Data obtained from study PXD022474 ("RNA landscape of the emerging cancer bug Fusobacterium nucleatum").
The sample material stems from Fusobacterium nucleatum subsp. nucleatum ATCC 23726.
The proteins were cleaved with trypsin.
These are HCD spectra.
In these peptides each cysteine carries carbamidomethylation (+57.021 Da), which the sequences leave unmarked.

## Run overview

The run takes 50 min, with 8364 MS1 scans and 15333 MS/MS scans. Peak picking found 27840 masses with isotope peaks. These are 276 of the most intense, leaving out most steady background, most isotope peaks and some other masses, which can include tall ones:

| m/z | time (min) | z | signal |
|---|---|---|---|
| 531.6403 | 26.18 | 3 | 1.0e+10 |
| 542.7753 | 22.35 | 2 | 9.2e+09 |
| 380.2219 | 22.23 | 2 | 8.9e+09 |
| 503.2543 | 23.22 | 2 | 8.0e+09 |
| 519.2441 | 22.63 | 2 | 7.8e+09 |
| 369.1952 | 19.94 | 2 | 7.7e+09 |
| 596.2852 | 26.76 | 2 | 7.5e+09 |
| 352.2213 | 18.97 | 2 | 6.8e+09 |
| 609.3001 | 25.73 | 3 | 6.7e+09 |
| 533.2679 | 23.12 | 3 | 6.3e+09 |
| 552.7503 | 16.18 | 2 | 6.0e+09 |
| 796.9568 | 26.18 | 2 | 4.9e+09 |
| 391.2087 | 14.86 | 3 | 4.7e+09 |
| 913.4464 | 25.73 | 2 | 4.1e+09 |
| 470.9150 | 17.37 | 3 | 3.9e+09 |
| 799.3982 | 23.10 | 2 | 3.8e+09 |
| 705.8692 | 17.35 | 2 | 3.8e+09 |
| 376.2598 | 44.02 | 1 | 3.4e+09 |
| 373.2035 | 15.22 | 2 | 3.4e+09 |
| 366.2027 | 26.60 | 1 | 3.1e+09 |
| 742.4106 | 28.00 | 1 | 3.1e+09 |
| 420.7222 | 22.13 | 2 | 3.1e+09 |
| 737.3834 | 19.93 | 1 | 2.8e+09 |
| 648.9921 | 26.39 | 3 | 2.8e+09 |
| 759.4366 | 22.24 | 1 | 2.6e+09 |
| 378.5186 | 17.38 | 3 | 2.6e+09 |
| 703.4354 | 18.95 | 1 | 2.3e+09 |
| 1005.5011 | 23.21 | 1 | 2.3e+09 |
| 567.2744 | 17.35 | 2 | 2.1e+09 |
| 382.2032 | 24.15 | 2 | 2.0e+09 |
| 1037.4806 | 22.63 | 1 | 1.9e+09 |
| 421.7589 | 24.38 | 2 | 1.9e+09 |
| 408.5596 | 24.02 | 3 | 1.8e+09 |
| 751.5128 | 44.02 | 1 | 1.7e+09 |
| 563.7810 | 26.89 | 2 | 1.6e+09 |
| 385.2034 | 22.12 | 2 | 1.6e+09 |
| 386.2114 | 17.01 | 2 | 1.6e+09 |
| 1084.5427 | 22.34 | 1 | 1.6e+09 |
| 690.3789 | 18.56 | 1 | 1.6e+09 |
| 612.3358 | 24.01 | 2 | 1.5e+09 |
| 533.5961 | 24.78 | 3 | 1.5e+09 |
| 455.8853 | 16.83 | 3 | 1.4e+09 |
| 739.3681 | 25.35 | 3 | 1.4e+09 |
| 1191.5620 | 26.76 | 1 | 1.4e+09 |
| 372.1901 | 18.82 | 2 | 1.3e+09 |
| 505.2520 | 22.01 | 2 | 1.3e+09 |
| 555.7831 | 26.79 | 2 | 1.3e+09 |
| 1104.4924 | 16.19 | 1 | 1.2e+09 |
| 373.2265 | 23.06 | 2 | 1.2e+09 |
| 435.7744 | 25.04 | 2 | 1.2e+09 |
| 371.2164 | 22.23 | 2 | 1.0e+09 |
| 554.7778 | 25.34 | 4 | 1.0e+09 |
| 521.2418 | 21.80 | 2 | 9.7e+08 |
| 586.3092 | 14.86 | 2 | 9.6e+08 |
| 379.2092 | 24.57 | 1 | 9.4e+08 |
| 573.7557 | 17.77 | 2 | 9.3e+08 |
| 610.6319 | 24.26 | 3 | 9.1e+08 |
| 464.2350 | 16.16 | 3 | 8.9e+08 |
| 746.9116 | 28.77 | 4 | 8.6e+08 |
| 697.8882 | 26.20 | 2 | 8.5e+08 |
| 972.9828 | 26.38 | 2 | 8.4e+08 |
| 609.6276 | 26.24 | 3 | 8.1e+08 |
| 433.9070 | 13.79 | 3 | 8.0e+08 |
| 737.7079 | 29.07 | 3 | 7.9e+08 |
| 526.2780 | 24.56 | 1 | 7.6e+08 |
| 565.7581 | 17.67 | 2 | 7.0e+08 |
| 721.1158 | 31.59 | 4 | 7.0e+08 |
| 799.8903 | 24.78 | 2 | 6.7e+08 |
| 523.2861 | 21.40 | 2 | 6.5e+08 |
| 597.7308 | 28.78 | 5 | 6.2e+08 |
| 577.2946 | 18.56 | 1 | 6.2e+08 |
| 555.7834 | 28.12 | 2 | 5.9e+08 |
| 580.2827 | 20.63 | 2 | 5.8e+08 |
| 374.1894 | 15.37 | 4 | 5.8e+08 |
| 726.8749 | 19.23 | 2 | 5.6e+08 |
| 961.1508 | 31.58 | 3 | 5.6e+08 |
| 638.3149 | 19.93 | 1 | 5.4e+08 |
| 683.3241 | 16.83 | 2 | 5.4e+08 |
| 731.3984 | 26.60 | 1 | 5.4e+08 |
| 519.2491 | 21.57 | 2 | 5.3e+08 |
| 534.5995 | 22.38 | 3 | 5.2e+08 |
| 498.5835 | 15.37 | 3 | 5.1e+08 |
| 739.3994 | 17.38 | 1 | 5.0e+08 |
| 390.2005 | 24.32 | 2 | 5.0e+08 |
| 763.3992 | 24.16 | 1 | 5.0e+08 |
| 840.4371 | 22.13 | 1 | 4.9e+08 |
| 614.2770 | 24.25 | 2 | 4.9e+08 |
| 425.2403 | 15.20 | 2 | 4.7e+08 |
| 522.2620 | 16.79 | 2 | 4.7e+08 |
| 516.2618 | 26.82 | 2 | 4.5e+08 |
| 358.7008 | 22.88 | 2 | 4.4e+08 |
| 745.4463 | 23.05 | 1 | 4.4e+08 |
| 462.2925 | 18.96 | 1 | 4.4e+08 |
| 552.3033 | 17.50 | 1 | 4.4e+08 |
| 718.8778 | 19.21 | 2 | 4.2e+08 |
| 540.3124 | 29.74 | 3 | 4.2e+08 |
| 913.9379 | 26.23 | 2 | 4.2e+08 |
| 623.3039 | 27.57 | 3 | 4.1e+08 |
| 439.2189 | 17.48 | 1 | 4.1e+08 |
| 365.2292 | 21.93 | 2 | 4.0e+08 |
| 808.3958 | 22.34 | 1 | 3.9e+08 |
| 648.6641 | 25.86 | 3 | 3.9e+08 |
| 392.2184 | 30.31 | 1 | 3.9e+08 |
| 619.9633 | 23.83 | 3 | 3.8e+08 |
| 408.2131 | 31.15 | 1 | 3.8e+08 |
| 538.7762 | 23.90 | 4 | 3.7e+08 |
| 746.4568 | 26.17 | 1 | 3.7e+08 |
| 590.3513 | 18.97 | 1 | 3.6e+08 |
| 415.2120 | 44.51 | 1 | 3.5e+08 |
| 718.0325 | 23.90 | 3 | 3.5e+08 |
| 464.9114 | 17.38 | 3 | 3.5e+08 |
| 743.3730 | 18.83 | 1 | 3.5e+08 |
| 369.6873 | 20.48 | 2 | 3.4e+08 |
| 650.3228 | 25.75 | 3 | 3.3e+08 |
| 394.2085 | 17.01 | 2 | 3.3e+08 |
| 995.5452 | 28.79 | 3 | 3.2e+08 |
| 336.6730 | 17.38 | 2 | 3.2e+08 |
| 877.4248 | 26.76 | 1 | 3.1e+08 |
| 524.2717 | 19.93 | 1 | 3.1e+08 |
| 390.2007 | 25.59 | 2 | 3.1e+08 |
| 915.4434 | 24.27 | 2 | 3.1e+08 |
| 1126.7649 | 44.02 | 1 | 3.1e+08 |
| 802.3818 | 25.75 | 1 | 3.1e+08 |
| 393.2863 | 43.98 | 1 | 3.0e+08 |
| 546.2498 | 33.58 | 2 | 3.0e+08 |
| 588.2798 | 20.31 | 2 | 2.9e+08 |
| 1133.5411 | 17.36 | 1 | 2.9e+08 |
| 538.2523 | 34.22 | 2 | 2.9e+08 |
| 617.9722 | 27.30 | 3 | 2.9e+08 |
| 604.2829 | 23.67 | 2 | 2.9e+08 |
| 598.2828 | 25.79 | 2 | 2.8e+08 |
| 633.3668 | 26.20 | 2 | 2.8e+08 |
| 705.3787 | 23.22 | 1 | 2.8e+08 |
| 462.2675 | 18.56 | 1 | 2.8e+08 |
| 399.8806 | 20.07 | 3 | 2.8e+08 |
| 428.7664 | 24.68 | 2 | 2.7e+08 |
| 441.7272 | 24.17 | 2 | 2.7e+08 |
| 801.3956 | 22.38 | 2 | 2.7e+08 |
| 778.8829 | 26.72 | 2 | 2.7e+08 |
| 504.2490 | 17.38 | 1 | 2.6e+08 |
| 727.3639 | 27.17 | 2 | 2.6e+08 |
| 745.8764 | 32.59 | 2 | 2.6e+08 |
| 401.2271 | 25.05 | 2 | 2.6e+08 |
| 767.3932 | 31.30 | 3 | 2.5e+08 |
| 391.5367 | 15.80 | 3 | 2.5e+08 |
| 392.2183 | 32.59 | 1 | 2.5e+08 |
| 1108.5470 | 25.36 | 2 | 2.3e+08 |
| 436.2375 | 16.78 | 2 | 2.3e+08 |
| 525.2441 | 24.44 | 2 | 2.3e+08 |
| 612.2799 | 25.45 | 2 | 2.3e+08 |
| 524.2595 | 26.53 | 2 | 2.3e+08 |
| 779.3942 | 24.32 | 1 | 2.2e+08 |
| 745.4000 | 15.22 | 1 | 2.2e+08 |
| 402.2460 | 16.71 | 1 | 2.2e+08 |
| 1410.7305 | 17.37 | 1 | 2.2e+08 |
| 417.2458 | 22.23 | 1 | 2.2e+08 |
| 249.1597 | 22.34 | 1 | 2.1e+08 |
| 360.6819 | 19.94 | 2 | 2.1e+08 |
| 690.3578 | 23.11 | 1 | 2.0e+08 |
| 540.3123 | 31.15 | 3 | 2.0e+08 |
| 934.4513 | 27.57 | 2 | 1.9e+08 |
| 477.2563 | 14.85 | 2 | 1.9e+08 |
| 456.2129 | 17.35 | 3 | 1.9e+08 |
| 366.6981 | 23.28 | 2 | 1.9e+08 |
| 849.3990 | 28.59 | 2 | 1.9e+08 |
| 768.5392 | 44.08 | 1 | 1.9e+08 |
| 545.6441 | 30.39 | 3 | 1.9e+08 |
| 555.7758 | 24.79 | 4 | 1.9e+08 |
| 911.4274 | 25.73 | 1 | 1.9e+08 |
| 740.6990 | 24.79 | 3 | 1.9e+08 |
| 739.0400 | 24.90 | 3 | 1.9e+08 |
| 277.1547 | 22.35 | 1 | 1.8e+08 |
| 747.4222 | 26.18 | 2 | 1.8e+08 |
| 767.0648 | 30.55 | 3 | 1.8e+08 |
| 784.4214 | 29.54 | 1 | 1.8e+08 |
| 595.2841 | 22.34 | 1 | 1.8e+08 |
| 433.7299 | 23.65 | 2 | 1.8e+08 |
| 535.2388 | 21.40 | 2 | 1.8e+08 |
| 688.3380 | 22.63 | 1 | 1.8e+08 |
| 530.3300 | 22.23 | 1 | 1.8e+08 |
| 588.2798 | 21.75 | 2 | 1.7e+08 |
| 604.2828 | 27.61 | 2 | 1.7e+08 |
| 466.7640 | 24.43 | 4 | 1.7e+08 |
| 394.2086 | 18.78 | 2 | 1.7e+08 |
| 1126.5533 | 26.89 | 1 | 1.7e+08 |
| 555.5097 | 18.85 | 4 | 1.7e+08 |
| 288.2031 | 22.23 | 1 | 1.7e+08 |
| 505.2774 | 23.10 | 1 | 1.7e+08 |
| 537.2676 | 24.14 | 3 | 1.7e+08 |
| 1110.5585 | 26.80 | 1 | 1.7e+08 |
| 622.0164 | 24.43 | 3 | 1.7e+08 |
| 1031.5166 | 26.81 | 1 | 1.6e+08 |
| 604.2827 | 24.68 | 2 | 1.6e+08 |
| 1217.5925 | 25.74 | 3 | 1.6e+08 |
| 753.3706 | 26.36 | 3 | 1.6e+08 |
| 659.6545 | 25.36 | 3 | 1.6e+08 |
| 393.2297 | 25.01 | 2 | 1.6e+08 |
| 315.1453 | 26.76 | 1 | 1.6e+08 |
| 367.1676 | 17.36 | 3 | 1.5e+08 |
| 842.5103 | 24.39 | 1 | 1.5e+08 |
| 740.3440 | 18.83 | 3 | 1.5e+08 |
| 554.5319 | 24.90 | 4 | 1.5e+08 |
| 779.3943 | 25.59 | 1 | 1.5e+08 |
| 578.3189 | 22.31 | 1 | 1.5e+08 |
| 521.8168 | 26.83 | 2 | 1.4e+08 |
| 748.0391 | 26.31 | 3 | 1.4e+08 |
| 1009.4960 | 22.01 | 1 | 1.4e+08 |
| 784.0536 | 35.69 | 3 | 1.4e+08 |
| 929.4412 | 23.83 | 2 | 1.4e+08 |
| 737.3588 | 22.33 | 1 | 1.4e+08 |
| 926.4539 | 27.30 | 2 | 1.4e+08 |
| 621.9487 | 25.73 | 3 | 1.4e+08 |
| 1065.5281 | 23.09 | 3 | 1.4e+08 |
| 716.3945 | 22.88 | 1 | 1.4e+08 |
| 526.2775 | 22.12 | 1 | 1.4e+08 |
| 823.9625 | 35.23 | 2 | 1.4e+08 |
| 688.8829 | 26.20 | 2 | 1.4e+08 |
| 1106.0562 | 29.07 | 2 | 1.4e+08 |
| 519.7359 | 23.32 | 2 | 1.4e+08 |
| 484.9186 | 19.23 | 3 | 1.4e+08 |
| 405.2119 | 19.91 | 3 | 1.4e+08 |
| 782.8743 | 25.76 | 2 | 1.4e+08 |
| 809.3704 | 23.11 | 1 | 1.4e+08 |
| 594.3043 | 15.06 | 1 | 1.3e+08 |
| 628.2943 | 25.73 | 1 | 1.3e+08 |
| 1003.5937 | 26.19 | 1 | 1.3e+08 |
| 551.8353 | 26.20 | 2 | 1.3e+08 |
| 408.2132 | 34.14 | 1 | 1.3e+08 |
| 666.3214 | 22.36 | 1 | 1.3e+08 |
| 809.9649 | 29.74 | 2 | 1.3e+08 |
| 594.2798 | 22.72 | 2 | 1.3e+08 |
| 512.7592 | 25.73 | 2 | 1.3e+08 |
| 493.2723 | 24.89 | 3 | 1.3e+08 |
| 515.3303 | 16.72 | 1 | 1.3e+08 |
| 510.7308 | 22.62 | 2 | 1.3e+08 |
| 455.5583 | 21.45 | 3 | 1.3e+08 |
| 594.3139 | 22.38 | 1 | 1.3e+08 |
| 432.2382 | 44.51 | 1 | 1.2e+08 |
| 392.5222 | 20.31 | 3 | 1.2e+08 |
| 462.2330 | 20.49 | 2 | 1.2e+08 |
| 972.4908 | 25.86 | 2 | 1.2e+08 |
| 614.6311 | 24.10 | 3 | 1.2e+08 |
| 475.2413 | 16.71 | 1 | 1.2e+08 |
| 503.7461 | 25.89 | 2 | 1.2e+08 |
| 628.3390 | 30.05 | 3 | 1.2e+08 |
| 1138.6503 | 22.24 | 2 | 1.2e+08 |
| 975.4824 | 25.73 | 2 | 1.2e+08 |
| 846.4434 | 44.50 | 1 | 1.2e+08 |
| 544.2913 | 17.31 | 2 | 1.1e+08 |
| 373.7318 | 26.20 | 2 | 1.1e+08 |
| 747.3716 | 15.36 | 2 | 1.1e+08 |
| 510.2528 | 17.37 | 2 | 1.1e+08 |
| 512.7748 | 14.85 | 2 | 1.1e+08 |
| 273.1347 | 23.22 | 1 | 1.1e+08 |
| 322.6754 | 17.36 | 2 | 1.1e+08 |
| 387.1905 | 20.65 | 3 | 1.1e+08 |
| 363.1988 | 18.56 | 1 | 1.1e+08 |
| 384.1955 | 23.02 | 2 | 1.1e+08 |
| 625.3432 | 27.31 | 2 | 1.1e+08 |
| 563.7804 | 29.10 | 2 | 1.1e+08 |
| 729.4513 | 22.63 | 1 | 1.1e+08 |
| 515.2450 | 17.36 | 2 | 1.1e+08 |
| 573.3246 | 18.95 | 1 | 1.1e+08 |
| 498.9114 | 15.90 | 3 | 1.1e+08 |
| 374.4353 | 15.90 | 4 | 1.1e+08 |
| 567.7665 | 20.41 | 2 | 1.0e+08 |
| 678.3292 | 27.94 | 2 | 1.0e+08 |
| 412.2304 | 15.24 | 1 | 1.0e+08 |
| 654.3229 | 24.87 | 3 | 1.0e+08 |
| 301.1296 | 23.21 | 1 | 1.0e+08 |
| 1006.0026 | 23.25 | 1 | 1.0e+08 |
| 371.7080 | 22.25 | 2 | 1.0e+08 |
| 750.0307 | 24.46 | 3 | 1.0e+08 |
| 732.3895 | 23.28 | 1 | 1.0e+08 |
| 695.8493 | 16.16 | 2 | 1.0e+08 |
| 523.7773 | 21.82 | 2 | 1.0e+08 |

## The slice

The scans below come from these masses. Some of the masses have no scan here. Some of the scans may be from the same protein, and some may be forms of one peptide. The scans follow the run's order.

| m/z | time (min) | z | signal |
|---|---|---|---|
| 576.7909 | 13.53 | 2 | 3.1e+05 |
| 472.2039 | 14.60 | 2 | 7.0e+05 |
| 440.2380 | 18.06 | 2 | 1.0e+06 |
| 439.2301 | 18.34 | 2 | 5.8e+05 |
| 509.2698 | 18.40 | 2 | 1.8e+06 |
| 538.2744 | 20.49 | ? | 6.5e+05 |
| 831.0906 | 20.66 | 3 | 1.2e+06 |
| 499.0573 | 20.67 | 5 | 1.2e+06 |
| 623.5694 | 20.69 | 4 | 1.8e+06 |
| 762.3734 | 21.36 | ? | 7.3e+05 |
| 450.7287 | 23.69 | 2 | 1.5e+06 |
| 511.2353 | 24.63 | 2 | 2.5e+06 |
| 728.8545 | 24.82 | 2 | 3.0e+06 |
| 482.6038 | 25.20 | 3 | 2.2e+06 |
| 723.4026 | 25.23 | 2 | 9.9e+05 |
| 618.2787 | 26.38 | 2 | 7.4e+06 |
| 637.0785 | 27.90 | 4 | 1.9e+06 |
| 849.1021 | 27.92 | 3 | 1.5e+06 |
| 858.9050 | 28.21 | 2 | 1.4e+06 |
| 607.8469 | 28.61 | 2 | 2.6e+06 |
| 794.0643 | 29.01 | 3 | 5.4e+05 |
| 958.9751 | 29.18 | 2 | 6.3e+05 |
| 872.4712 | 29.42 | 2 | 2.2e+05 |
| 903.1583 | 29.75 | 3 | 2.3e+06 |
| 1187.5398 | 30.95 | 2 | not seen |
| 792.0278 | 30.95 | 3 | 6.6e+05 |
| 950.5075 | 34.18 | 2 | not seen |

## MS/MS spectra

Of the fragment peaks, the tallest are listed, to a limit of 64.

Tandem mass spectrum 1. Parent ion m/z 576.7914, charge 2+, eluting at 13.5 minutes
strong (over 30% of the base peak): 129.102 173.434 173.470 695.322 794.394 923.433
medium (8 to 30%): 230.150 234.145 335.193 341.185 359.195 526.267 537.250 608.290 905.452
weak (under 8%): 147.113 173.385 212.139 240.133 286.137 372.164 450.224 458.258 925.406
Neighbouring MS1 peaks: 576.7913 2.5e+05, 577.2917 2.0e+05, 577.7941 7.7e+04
Peak annotations: y1+ +K (147.113), y2+ +S (234.145), y3+ +T (335.193), y4+ +D (450.224), y5+ +S (537.250), y6+ +A (608.290), y7+ +S (695.322), y8+ +V (794.394), y9+ +E (923.433), y10++ +K (526.267), b2+ +TK (230.150), b3+ +E (359.195), b4+ +V (458.258), y1-H2O+ (129.102), b2-H2O+ (212.139), b3-H2O+ (341.185)
Peptide: TKEVSASDTSK - confident, 99%
From: Autotransporter beta-domain protein (HMPREF0397_1283, D5RDJ8)

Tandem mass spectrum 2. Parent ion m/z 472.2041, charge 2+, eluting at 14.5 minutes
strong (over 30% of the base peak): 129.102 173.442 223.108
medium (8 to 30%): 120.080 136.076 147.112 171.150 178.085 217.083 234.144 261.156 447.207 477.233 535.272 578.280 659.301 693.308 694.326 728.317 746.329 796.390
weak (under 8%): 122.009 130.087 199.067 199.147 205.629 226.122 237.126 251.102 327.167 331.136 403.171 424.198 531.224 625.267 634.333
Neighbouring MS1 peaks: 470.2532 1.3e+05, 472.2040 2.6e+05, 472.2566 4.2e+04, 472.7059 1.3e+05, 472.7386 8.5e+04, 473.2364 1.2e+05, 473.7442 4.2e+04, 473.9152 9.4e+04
Peak annotations: y1+ +K (147.112), y2+ +N (261.156), y4+ +SE (477.233), y5+ +T (578.280), y6+ +D (693.308), b2+ +SY (251.102), y1-H2O+ (129.102), y1-NH3+ (130.087), a2+ (223.108), internal DT (217.083), immonium Y (136.076)
Peptide: SYDTSENK - fairly confident, 90%
From: Autotransporter beta-domain protein (HMPREF0397_1283, D5RDJ8)

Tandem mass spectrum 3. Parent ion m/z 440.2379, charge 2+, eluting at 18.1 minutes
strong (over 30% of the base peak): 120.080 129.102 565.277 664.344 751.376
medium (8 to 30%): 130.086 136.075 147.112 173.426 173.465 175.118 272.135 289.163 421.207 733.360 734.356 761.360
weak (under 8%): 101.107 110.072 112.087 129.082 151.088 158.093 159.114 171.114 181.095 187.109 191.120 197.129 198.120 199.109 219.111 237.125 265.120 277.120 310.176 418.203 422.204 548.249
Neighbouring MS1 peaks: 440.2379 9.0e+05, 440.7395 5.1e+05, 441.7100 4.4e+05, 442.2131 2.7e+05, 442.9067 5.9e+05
Peak annotations: y1+ +R (175.118), y2+ +N (289.163), y3+ +E (418.203), y4+ +F (565.277), y5+ +V (664.344), y6+ +S (751.376), y1-NH3+ (158.093), y2-NH3+ (272.135), y4-NH3+ (548.249), y6-H2O+ (733.360), y6-NH3+ (734.356), b2-NH3+ (199.109), a1+ (101.107), internal SV-CO (159.114), internal SV (187.109), internal FE (277.120), immonium R-NH3 (112.087), immonium F (120.080)
Peptide: KSVFENR - confident, 99%
From: Autotransporter beta-domain protein (HMPREF0397_1283, D5RDJ8)

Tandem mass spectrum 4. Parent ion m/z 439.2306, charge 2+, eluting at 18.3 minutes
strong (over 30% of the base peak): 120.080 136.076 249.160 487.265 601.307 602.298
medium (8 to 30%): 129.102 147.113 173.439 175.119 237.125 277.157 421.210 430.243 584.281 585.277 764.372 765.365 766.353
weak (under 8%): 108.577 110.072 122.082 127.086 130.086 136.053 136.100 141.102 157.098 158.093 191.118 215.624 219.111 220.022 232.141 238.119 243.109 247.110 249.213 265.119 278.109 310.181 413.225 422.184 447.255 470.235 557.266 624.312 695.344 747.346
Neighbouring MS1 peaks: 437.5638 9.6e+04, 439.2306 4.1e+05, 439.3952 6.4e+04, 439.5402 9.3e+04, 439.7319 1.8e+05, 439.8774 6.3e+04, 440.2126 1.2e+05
Peak annotations: y1+ +R (175.119), y2+ +G (232.141), y4+ +PT (430.243), y4++ (215.624), y5+ +G (487.265), y6+ +N (601.307), y7+ +Y (764.372), b2+ +IY (277.157), y1-NH3+ (158.093), y5-NH3+ (470.235), y6-NH3+ (584.281), y7-NH3+ (747.346), a2+ (249.160), immonium Y (136.076)
Peptide: IYNGPTGR - confident, 99%
From: Autotransporter beta-domain protein (HMPREF0397_1283, D5RDJ8)

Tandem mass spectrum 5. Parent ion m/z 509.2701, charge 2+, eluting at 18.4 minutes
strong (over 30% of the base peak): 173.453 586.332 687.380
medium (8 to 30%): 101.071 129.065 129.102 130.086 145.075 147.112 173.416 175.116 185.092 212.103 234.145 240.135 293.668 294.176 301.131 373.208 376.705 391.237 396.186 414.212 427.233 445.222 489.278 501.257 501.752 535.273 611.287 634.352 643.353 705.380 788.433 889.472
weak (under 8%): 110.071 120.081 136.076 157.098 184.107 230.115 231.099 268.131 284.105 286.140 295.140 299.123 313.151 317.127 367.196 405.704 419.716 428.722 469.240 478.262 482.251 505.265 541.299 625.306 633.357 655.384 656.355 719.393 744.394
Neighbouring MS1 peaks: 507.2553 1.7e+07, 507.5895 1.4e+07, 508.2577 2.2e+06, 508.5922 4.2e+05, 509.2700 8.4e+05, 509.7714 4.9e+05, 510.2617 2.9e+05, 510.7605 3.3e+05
Peak annotations: y1+ +R (175.116), y4+ +NSI (489.278), y5+ +P (586.332), y5++ (293.668), y6+ +T (687.380), y7+ +T (788.433), y8+ +T (889.472), b2+ +GA (129.065), b3+ +T (230.115), b3-H2O+ (212.103), b4-H2O+ (313.151), b7-H2O+ (625.306), a2+ (101.071)
Peptide: GATTTPNSIR - confident, 99%
From: Autotransporter beta-domain protein (HMPREF0397_1283, D5RDJ8)

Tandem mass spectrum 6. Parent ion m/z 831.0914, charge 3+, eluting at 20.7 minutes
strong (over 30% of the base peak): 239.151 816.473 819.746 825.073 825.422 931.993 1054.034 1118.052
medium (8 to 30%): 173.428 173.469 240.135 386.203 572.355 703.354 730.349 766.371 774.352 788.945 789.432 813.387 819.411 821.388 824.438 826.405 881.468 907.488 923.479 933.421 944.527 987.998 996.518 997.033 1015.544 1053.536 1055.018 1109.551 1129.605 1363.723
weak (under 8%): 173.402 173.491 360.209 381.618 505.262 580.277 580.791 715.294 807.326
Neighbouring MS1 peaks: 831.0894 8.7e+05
Peak annotations: y6+ (572.355), y7++ +F (360.209), y8+ +P (816.473), y9+ +Q (944.527), y11+ +NA (1129.605), y13+ +PH (1363.723), y16++ +AGR (824.438), y17++ +N (881.468), y18++ +T (931.993), y19++ +E (996.518), y20++ +N (1053.536), y21++ +E (1118.052), b3+ +QKE (386.203), b6+ +NET (730.349), y18-NH3++ (923.479), y19-NH3++ (987.998), y21-NH3++ (1109.551), b2-H2O+ (239.151), b2-NH3+ (240.135), p-H2O+++ (825.073), p-NH3+++ (825.422), internal RPHN (505.262), y20++ iso1 (1054.034)
Peptide: QKENETNAGRPHNAQPFLVGGAR - confident, 99%
From: Autotransporter beta-domain protein (HMPREF0397_1283, D5RDJ8)

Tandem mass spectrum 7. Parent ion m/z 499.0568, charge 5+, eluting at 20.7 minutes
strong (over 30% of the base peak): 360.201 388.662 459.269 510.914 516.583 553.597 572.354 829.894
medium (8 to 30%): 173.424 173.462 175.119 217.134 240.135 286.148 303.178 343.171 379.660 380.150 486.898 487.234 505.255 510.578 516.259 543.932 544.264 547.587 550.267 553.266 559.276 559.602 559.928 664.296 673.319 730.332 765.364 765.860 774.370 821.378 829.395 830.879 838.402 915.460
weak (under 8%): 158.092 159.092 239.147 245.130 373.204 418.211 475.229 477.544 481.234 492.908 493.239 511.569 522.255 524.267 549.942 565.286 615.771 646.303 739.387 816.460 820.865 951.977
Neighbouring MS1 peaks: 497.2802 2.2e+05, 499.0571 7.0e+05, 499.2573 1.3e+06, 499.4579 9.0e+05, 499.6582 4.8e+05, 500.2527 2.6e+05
Peak annotations: y1+ +R (175.119), y3+ +GA (303.178), y4+ +G (360.201), y5+ +V (459.269), y6+ +L (572.354), b6+ (730.332), b13+++ (492.908), b14++ +A (774.370), b14+++ (516.583), b15++ +Q (838.402), b15+++ (559.276), y1-NH3+ (158.092), y3-NH3+ (286.148), y4-NH3+ (343.171), b2-H2O+ (239.147), b2-NH3+ (240.135), b12-NH3++ (673.319), b14-H2O++ (765.364), b14-NH3++ (765.860), b15-H2O++ (829.395), b15-NH3++ (829.894), internal PF-CO (217.134), internal PF (245.130), b13+++ iso1 (493.239)
Peptide: QKENETNAGRPHNAQPFLVGGAR - fairly confident, 90%
From: Autotransporter beta-domain protein (HMPREF0397_1283, D5RDJ8)

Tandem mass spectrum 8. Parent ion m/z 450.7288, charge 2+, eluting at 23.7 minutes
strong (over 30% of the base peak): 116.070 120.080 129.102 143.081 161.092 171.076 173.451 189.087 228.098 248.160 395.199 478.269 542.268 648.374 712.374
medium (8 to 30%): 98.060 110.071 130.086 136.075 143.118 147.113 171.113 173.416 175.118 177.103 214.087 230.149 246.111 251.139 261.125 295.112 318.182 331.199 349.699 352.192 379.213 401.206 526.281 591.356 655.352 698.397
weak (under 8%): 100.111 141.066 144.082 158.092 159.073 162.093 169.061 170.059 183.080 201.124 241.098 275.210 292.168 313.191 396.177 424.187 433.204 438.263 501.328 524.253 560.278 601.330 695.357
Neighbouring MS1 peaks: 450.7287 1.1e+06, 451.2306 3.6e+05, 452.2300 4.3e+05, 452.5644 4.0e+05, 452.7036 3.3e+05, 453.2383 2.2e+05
Peak annotations: y1+ +K (147.113), y2+ +T (248.160), y3+ +M(+15.99) (395.199), y4+ +F (542.268), y5+ +I (655.352), y6+ +G (712.374), b2+ +ST (189.087), b3+ +G (246.111), y1-H2O+ (129.102), y1-NH3+ (130.086), y2-H2O+ (230.149), y3-CH4SO+ (331.199), y4-CH4SO+ (478.269), y4-H2O+ (524.253), y5-CH4SO+ (591.356), y6-CH4SO+ (648.374), b2-H2O+ (171.076), b3-H2O+ (228.098), a2+ (161.092), internal GIF (318.182), immonium F (120.080), a2+ iso1 (162.093)
Peptide: STGIFM(+15.99)TK - confident, 99%
From: Autotransporter beta-domain protein (HMPREF0397_1283, D5RDJ8)

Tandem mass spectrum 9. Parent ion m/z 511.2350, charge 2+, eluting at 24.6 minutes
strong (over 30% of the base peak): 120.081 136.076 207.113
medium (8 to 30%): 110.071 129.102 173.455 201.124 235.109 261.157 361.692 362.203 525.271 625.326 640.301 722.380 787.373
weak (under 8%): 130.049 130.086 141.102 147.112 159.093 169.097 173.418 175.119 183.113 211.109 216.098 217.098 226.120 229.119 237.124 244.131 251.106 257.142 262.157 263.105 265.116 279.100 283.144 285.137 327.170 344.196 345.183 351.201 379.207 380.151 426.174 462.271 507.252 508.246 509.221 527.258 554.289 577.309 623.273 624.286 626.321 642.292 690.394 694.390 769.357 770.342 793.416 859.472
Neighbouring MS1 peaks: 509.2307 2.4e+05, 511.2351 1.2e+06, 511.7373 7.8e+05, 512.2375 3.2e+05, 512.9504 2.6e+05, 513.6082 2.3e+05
Peak annotations: y1+ +K (147.112), y2+ +N (261.157), y3+ +T (362.203), y4+ +Y (525.271), y5+ +D (640.301), y6+ +F (787.373), b2+ +AY (235.109), y1-H2O+ (129.102), y1-NH3+ (130.086), y2-NH3+ (244.131), y3-H2O+ (344.196), y3-NH3+ (345.183), y4-H2O+ (507.252), y4-NH3+ (508.246), y5-NH3+ (623.273), y6-H2O+ (769.357), y6-NH3+ (770.342), b2-H2O+ (217.098), a2+ (207.113), internal TN (216.098), internal DY-CO (251.106), internal FD (263.105), internal DY (279.100), immonium F (120.081), immonium Y (136.076)
Peptide: AYFDYTNK - confident, 99%
From: Autotransporter beta-domain protein (HMPREF0397_1283, D5RDJ8)

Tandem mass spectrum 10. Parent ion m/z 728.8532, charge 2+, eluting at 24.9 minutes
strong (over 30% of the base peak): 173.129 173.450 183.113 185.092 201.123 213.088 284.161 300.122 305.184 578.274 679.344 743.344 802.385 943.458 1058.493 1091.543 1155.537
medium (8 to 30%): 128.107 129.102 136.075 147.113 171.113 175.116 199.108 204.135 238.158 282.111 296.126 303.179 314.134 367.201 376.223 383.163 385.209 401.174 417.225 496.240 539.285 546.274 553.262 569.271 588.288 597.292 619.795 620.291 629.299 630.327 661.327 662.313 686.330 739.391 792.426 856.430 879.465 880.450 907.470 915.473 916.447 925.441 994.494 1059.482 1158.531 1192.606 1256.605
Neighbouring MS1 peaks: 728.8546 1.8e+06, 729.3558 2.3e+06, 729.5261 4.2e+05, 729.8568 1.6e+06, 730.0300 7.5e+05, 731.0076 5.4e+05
Peak annotations: y1+ +K (147.113), y2+ +G (204.135), y3+ +T (305.184), y4+ +A (376.223), y5+ +Y (539.285), y6+ +M(+15.99) (686.330), y7+ +G (743.344), y8+ +I (856.430), y9+ +S (943.458), y10+ +D (1058.493), y11+ +P (1155.537), y11++ (578.274), y12+ +T (1256.605), b2+ +VT (201.123), y1-H2O+ (129.102), y7-CH4SO+ (679.344), y8-CH4SO+ (792.426), y9-CH4SO+ (879.465), y9-H2O+ (925.441), y10-CH4SO+ (994.494), y11-CH4SO+ (1091.543), y11-CH4SO++ (546.274), y11-H2O++ (569.271), y12-H2O++ (619.795), y12-NH3++ (620.291), b2-H2O+ (183.113), b3-H2O+ (284.161), b5-H2O+ (496.240), a2+ (173.129), internal IG (171.113), internal PD-CO (185.092), internal TP (199.108), internal PD (213.088), internal PDS-H2O (282.111), internal TPD-H2O (296.126), internal PDS (300.122), internal TPD (314.134), immonium Y (136.075)
Peptide: VTTPDSIGM(+15.99)YATGK - confident, 99%
From: Autotransporter beta-domain protein (HMPREF0397_1283, D5RDJ8)

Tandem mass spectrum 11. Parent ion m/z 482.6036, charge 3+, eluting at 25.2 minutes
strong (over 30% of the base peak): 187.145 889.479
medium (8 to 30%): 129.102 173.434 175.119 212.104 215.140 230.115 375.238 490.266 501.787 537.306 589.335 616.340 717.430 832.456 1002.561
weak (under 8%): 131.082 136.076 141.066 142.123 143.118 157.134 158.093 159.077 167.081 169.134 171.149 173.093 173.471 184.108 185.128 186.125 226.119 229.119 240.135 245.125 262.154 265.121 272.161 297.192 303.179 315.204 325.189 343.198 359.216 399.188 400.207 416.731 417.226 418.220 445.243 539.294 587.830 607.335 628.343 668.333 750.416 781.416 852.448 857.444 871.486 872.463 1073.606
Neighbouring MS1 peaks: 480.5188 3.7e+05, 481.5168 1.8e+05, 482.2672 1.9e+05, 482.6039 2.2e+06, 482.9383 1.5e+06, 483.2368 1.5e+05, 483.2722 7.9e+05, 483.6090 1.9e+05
Peak annotations: y1+ +R (175.119), y2+ +S (262.154), y3+ +I (375.238), y4+ +D (490.266), y5+ +V (589.335), y6+ +K (717.430), y6++ (359.216), y7+ +D (832.456), y7++ (416.731), y8+ +G (889.479), y8++ (445.243), y9+ +L (1002.561), y9++ (501.787), y10+ +A (1073.606), y10++ (537.306), y11++ +T (587.830), y12++ +G (616.340), b2+ +TL (215.140), b3+ +G (272.161), y1-NH3+ (158.093), y2-NH3+ (245.125), y8-NH3+ (872.463), y12-H2O++ (607.335), a2+ (187.145), internal GT-CO (131.082), internal GT-H2O (141.066), internal AL-CO (157.134), internal GT (159.077), internal TA (173.093), internal AL (185.128), internal GTA-H2O (212.104), internal DI (229.119), internal GTA (230.115), internal DKV (343.198)
Peptide: TLGTALGDKVDISR - confident, 99%
From: Autotransporter beta-domain protein (HMPREF0397_1283, D5RDJ8)

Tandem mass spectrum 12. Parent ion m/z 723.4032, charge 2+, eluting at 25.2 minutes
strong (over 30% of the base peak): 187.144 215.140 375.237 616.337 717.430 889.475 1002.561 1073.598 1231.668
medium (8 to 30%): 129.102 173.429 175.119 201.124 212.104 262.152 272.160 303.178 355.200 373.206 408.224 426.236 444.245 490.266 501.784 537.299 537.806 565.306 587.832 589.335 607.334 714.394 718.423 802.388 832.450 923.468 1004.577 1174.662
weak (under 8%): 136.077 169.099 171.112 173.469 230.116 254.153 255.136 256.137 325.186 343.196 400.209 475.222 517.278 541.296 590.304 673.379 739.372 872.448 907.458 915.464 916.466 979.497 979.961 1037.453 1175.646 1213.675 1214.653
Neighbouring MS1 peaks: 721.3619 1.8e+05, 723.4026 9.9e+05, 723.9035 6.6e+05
Same neutral mass as scan 11, at another charge and at about the same time. Recurring here: that scan's y7+, y8+, y9+, y9++, y10+, y10++, y11++ and y12++.
Peak annotations: y1+ +R (175.119), y2+ +S (262.152), y3+ +I (375.237), y4+ +D (490.266), y5+ +V (589.335), y6+ +K (717.430), y7+ +D (832.450), y8+ +G (889.475), y9+ +L (1002.561), y9++ (501.784), y10+ +A (1073.598), y10++ (537.299), y11+ +T (1174.662), y11++ (587.832), y12+ +G (1231.668), y12++ (616.337), b2+ +TL (215.140), b3+ +G (272.160), b4+ +T (373.206), b5+ +A (444.245), y7-NH3++ (408.224), y8-NH3+ (872.448), y12-H2O+ (1213.675), y12-NH3+ (1214.653), y12-H2O++ (607.334), b3-H2O+ (254.153), b4-H2O+ (355.200), b5-H2O+ (426.236), a2+ (187.144), p-H2O++ (714.394), internal LG (171.112), internal IS (201.124), internal GTA-H2O (212.104), internal GTA (230.116), internal DKV (343.196), y10++ iso1 (537.806)
Peptide: TLGTALGDKVDISR - confident, 99%
From: Autotransporter beta-domain protein (HMPREF0397_1283, D5RDJ8)

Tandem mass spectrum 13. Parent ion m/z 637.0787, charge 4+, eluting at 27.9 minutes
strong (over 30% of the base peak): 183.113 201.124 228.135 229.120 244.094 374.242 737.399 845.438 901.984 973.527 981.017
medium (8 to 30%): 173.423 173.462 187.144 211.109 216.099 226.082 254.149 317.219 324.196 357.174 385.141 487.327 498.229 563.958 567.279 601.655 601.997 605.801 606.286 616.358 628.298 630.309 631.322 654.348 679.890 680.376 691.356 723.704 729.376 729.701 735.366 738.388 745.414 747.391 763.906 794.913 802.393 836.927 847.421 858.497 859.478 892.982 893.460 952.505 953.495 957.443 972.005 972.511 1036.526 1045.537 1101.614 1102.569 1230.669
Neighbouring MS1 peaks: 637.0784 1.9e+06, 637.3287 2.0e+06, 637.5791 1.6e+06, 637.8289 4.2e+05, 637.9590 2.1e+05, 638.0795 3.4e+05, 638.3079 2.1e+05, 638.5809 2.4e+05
Peak annotations: y3+ +GLK (317.219), y4+ +G (374.242), y5+ +I (487.327), y7+ +EE (745.414), y8+ +L (858.497), y9+ +D (973.527), y10+ +K (1101.614), y11+ +E (1230.669), y12++ +K (679.890), y13++ +D (737.399), y14++ +D (794.913), y15++ +T (845.438), y15+++ (563.958), y16++ +L (901.984), y16+++ (601.655), y17++ +T (952.505), y18++ +G (981.017), y18+++ (654.348), y19++ +E (1045.537), y20++ +N (1102.569), y20+++ (735.366), b2+ +EV (229.120), y15-NH3++ (836.927), y16-H2O++ (892.982), y16-NH3++ (893.460), y18-H2O++ (972.005), y18-NH3++ (972.511), y19-H2O++ (1036.526), b2-H2O+ (211.109), b3-H2O+ (324.196), b5-H2O+ (567.279), a2+ (201.124), internal NE-CO (216.099), internal NE-H2O (226.082), internal IN (228.135), internal NE (244.094)
Peptide: EVINEGTLTDDKEKDLEEIGGLK - confident, 99%
From: Autotransporter beta-domain protein (HMPREF0397_1283, D5RDJ8)

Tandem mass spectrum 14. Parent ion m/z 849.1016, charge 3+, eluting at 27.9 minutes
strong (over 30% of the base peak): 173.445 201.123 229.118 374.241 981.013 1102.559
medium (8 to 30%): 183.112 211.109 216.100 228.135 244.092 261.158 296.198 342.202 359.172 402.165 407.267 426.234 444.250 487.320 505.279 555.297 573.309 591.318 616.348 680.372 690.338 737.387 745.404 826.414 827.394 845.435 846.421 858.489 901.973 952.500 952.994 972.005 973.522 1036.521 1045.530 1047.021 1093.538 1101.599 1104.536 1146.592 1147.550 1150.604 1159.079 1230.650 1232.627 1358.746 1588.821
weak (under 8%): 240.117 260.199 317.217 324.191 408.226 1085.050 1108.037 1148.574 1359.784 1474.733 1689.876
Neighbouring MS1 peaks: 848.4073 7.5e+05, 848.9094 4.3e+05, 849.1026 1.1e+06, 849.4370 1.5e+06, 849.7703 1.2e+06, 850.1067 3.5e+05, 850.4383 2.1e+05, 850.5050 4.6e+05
Same neutral mass as scan 13, at another charge and at about the same time. Shared peaks include scan 13's y11+, y13++, y15++, y16++, y17++, y18++, y19++ and y20++.
Peak annotations: y2+ +LK (260.199), y3+ +G (317.217), y4+ +G (374.241), y5+ +I (487.320), y7+ +EE (745.404), y8+ +L (858.489), y9+ +D (973.522), y10+ +K (1101.599), y11+ +E (1230.650), y12+ +K (1358.746), y13++ +D (737.387), y14+ +D (1588.821), y15+ +T (1689.876), y15++ (845.435), y16++ +L (901.973), y17++ +T (952.500), y18++ +G (981.013), y19++ +E (1045.530), y20++ +N (1102.559), y21++ +I (1159.079), b2+ +EV (229.118), b3+ +I (342.202), y18-H2O++ (972.005), y19-H2O++ (1036.521), y20-H2O++ (1093.538), b2-H2O+ (211.109), b3-H2O+ (324.191), a2+ (201.123), internal NE-CO (216.100), internal IN (228.135), internal NE (244.092), internal NEGT (402.165), y17++ iso1 (952.994)
Peptide: EVINEGTLTDDKEKDLEEIGGLK - confident, 99%
From: Autotransporter beta-domain protein (HMPREF0397_1283, D5RDJ8)

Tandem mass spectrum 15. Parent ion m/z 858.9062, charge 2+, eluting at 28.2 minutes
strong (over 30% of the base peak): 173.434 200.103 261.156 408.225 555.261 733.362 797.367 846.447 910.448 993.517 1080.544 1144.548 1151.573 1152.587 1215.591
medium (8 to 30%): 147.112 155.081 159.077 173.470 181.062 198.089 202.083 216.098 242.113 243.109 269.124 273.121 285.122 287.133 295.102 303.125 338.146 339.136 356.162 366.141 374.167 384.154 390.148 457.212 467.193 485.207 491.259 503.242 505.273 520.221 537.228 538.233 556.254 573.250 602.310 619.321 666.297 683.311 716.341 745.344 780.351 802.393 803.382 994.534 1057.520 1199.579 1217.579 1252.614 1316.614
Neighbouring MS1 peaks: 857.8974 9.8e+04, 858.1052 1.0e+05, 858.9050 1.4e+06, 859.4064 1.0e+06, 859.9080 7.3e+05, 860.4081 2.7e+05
Peak annotations: y1+ +K (147.112), y2+ +N (261.156), y3+ +F (408.225), y4+ +M(+15.99) (555.261), y5+ +Q (683.311), y6+ +N (797.367), y7+ +L (910.448), y8+ +F (1057.520), y9+ +S (1144.548), y10+ +A (1215.591), y11+ +T (1316.614), b3+ +GAA (200.103), b4+ +S (287.133), y4-CH4SO+ (491.259), y4-NH3+ (538.233), y5-CH4SO+ (619.321), y5-NH3+ (666.297), y6-CH4SO+ (733.362), y7-CH4SO+ (846.447), y8-CH4SO+ (993.517), y9-CH4SO+ (1080.544), b4-H2O+ (269.124), b5-NH3+ (384.154), b6-NH3+ (485.207), internal ASN (273.121), internal ASNT (374.167), internal NQM(+15.99) (390.148)
Peptide: GAASNTASFLNQM(+15.99)FNK - confident, 99%
From: Autotransporter beta-domain protein (HMPREF0397_1283, D5RDJ8)

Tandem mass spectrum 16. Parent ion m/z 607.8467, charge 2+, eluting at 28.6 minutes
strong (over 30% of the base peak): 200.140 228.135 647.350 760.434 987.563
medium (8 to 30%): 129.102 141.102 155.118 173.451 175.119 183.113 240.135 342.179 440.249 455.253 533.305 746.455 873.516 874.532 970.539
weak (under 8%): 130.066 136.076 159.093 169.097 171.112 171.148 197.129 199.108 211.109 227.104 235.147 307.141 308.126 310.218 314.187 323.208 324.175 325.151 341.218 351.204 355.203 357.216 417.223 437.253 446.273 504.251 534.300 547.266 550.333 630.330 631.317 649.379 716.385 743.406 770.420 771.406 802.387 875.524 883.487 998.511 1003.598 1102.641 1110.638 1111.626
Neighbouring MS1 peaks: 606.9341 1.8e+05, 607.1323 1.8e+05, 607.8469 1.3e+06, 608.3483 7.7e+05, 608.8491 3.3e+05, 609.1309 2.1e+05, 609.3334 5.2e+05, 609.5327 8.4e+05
Peak annotations: y1+ +R (175.119), y4+ +GTI (446.273), y5+ +S (533.305), y6+ +N (647.350), y6++ (324.175), y7+ +L (760.434), y8+ +I (873.516), y9+ +N (987.563), b2+ +NI (228.135), b3+ +N (342.179), y6-NH3+ (630.330), y7-NH3+ (743.406), y9-NH3+ (970.539), b2-NH3+ (211.109), b3-NH3+ (325.151), b5-H2O+ (550.333), a2+ (200.140), a3+ (314.187), internal INI (341.218)
Peptide: NINILNSGTIR - confident, 99%
From: Autotransporter beta-domain protein (HMPREF0397_1283, D5RDJ8)

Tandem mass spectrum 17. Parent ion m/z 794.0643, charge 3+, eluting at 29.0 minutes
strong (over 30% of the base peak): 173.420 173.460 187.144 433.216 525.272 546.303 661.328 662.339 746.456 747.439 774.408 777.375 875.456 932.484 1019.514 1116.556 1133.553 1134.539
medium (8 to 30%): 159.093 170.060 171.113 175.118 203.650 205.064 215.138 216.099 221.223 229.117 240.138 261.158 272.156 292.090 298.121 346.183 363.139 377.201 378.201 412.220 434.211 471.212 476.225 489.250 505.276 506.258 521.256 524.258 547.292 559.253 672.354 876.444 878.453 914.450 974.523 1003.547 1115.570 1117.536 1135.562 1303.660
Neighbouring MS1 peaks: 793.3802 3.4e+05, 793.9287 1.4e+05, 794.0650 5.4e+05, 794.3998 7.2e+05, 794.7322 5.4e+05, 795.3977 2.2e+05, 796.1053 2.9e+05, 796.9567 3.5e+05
Peak annotations: y1+ +R (175.118), y3+ +GN (346.183), y4+ +S (433.216), y5+ +L (546.303), y6+ +D (661.328), y7+ +I (774.408), y8+ +T (875.456), y9+ +G (932.484), y10+ +S (1019.514), y11+ +N (1133.553), y13+ +GL (1303.660), b2+ +TI (215.138), b3+ +G (272.156), b12+ (1134.539), b6-H2O+ (559.253), b12-NH3+ (1117.536), a2+ (187.144), internal IG (171.113), internal GM(+15.99) (205.064), internal ID (229.117)
Peptide: TIGM(+15.99)SALQGTTGLNSGTIDLSGNR - confident, 99%
From: Autotransporter beta-domain protein (HMPREF0397_1283, D5RDJ8)

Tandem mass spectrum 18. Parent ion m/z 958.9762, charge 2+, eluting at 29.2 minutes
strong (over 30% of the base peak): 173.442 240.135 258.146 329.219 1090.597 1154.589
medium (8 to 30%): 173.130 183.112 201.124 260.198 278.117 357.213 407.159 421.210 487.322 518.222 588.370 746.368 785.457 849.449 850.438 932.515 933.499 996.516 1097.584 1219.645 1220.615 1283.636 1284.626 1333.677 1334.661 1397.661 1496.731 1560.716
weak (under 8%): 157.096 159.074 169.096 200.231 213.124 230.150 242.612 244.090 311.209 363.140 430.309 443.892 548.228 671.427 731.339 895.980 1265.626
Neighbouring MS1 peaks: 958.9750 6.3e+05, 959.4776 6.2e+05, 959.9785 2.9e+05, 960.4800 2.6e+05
Peak annotations: y2+ +LK (260.198), y4+ +GL (430.309), y5+ +G (487.322), y6+ +T (588.370), y8+ +NM(+15.99) (849.449), y9+ +F (996.516), y10+ +T (1097.584), y11+ +G (1154.589), y12+ +E (1283.636), y13+ +N (1397.661), y14+ +Y (1560.716), b2+ +VT (201.124), b3+ +G (258.146), b4+ +V (357.213), y8-CH4SO+ (785.457), y9-CH4SO+ (932.515), y12-H2O+ (1265.626), y13-CH4SO+ (1333.677), y14-CH4SO+ (1496.731), b2-H2O+ (183.112), b3-H2O+ (240.135), a2+ (173.130), a3+ (230.150), a4+ (329.219), internal GV (157.096), internal NE (244.090), internal YNE (407.159), internal TGVY (421.210)
Peptide: VTGVYNEGTFNM(+15.99)TGGLLK - confident, 99%
From: Autotransporter beta-domain protein (HMPREF0397_1283, D5RDJ8)

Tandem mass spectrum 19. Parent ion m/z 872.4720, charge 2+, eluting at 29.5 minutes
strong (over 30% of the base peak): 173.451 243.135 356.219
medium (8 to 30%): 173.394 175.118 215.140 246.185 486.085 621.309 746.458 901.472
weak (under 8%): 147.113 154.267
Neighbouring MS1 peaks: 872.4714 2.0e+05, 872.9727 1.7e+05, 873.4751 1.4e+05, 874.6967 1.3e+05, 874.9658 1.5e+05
Peak annotations: y1+ +K (147.113), y2+ +V (246.185), y8+ (901.472), b2+ +LE (243.135), b3+ +L (356.219), a2+ (215.140)
Peptide: LELVQLM(+15.99)EQGNQVVK - fairly confident, 85%; else other - doubtful, 15%
From: Autotransporter beta-domain protein (HMPREF0397_1283, D5RDJ8)

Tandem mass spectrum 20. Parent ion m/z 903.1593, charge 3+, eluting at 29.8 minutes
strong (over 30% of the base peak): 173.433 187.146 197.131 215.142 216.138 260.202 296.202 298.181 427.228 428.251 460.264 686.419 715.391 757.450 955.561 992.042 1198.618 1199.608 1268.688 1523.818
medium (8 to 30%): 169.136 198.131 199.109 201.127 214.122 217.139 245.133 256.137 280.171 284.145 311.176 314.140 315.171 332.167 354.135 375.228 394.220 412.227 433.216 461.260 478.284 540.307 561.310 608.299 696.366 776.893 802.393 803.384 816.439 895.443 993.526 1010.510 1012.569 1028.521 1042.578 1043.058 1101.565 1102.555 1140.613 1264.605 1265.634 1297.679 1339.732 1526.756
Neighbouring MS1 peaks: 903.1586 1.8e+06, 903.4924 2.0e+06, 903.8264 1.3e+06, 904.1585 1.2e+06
Peak annotations: y2+ +IK (260.202), y3+ +D (375.228), y6+ +PTI (686.419), y7+ +A (757.450), y9+ +PT (955.561), y9++ (478.284), y12+ +PSE (1268.688), y13+ +A (1339.732), y15+ +PS (1523.818), y19++ (992.042), y20++ +T (1042.578), y22++ +PV (1140.613), b2+ +IT (215.142), b4+ +VN (428.251), b2-H2O+ (197.131), b3-H2O+ (296.202), a2+ (187.146), internal TP (199.109), internal TV (201.127), internal VN (214.122), internal SK (216.138), internal PF-CO (217.139), internal PF (245.133), internal PVT-H2O (280.171), internal PVT (298.181), internal VNP (311.176), internal PSE (314.140), internal TVN (315.171), internal PFS (332.167), internal TVNP (412.227), internal PTID (427.228), internal TPFS (433.216), internal PFSK (460.264), internal PTIDI (540.307)
Peptide: ITVNPVTPFSKPSAPSEPTAPTIDIK - fairly confident, 90%
From: Autotransporter beta-domain protein (HMPREF0397_1283, D5RDJ8)

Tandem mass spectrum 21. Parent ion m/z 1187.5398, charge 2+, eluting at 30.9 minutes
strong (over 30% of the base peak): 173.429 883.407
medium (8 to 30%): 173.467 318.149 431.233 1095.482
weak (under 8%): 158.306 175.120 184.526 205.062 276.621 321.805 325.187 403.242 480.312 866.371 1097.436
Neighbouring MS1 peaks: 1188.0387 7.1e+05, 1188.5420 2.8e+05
Peak annotations: y1+ +R (175.120), y7+ (883.407), y9+ +PD (1095.482), b3+ +IGM(+15.99) (318.149), b4+ +I (431.233)
Peptide: IGM(+15.99)ILTQEFDDPDPGNNYYR - fairly confident, 90%
From: Autotransporter beta-domain protein (HMPREF0397_1283, D5RDJ8)

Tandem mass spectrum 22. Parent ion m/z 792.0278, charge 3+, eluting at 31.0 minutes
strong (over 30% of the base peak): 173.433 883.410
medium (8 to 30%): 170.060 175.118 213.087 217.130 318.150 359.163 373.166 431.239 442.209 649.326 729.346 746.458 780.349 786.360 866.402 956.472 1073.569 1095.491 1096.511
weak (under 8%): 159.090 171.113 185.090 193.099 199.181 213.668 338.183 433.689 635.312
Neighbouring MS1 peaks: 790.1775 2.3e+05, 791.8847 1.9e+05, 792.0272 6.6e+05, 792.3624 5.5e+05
The same neutral mass as scan 21, in a different charge state and at about the same time. Recurring here: scan 21's b3+, b4+, y1+, y7+ and y9+.
Peak annotations: y1+ +R (175.118), y2+ +Y (338.183), y5+ +NNY (729.346), y6+ +G (786.360), y7+ +P (883.410), y7++ (442.209), y9+ +PD (1095.491), b2+ +IG (171.113), b3+ +M(+15.99) (318.150), b4+ +I (431.239), y7-NH3++ (433.689), internal DP (213.087)
Peptide: IGM(+15.99)ILTQEFDDPDPGNNYYR - fairly confident, 90%
From: Autotransporter beta-domain protein (HMPREF0397_1283, D5RDJ8)

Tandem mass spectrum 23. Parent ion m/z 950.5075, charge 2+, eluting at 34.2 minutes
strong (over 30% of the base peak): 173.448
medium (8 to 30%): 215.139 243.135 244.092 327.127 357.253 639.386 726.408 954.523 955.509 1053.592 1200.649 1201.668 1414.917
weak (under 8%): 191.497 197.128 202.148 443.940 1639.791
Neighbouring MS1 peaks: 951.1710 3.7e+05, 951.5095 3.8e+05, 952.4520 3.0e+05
Peak annotations: y3+ +PIK (357.253), y7+ (639.386), y8+ +S (726.408), y10+ +LD (954.523), y11+ +V (1053.592), y12+ +F (1200.649), b2+ +LE (243.135), a2+ (215.139), internal DGA (244.092)
Peptide: LEDGATLFVLDSPGGAPIK - fairly confident, 90%
From: Autotransporter beta-domain protein (HMPREF0397_1283, D5RDJ8)

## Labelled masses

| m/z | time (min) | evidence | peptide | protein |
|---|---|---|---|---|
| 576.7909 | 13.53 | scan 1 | TKEVSASDTSK | Autotransporter beta-domain protein (D5RDJ8) |
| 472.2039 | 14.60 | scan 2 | SYDTSENK | Autotransporter beta-domain protein (D5RDJ8) |
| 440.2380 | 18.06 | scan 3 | KSVFENR | Autotransporter beta-domain protein (D5RDJ8) |
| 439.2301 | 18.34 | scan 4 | IYNGPTGR | Autotransporter beta-domain protein (D5RDJ8) |
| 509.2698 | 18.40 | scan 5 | GATTTPNSIR | Autotransporter beta-domain protein (D5RDJ8) |
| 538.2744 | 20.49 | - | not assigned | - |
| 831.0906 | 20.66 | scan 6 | QKENETNAGRPHNAQPFLVGGAR | Autotransporter beta-domain protein (D5RDJ8) |
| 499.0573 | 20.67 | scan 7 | QKENETNAGRPHNAQPFLVGGAR | Autotransporter beta-domain protein (D5RDJ8) |
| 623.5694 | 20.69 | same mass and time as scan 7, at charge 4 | QKENETNAGRPHNAQPFLVGGAR | Autotransporter beta-domain protein (D5RDJ8) |
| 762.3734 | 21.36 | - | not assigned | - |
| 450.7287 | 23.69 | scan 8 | STGIFM(+15.99)TK | Autotransporter beta-domain protein (D5RDJ8) |
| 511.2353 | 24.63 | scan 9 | AYFDYTNK | Autotransporter beta-domain protein (D5RDJ8) |
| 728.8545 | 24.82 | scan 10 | VTTPDSIGM(+15.99)YATGK | Autotransporter beta-domain protein (D5RDJ8) |
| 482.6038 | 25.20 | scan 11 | TLGTALGDKVDISR | Autotransporter beta-domain protein (D5RDJ8) |
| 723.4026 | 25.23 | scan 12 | TLGTALGDKVDISR | Autotransporter beta-domain protein (D5RDJ8) |
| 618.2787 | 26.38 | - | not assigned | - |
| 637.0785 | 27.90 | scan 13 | EVINEGTLTDDKEKDLEEIGGLK | Autotransporter beta-domain protein (D5RDJ8) |
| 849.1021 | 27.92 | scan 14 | EVINEGTLTDDKEKDLEEIGGLK | Autotransporter beta-domain protein (D5RDJ8) |
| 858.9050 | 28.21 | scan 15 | GAASNTASFLNQM(+15.99)FNK | Autotransporter beta-domain protein (D5RDJ8) |
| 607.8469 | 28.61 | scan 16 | NINILNSGTIR | Autotransporter beta-domain protein (D5RDJ8) |
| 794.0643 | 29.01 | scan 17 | TIGM(+15.99)SALQGTTGLNSGTIDLSGNR | Autotransporter beta-domain protein (D5RDJ8) |
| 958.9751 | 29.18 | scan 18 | VTGVYNEGTFNM(+15.99)TGGLLK | Autotransporter beta-domain protein (D5RDJ8) |
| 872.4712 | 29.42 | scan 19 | LELVQLM(+15.99)EQGNQVVK | Autotransporter beta-domain protein (D5RDJ8) |
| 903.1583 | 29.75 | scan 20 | ITVNPVTPFSKPSAPSEPTAPTIDIK | Autotransporter beta-domain protein (D5RDJ8) |
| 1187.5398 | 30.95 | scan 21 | IGM(+15.99)ILTQEFDDPDPGNNYYR | Autotransporter beta-domain protein (D5RDJ8) |
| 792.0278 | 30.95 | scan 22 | IGM(+15.99)ILTQEFDDPDPGNNYYR | Autotransporter beta-domain protein (D5RDJ8) |
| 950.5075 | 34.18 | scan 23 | LEDGATLFVLDSPGGAPIK | Autotransporter beta-domain protein (D5RDJ8) |

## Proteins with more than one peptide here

- Scans 1, 2, 3, 4, 5, 6, 7, 8, 9, 10, 11, 12, 13, 14, 15, 16, 17, 18, 19, 20, 21, 22 and 23: 19 peptides of Autotransporter beta-domain protein (HMPREF0397_1283, D5RDJ8). These scans cover residues 77-91, 214-239, 289-296, 329-336, 363-385, 427-449, 503-522, 591-597, 774-815, 909-924, 937-955, 961-974, 1127-1137, 1175-1182, 1662-1671, 1727-1740, 1744-1751 and 1836-1846 of its 2368 residues.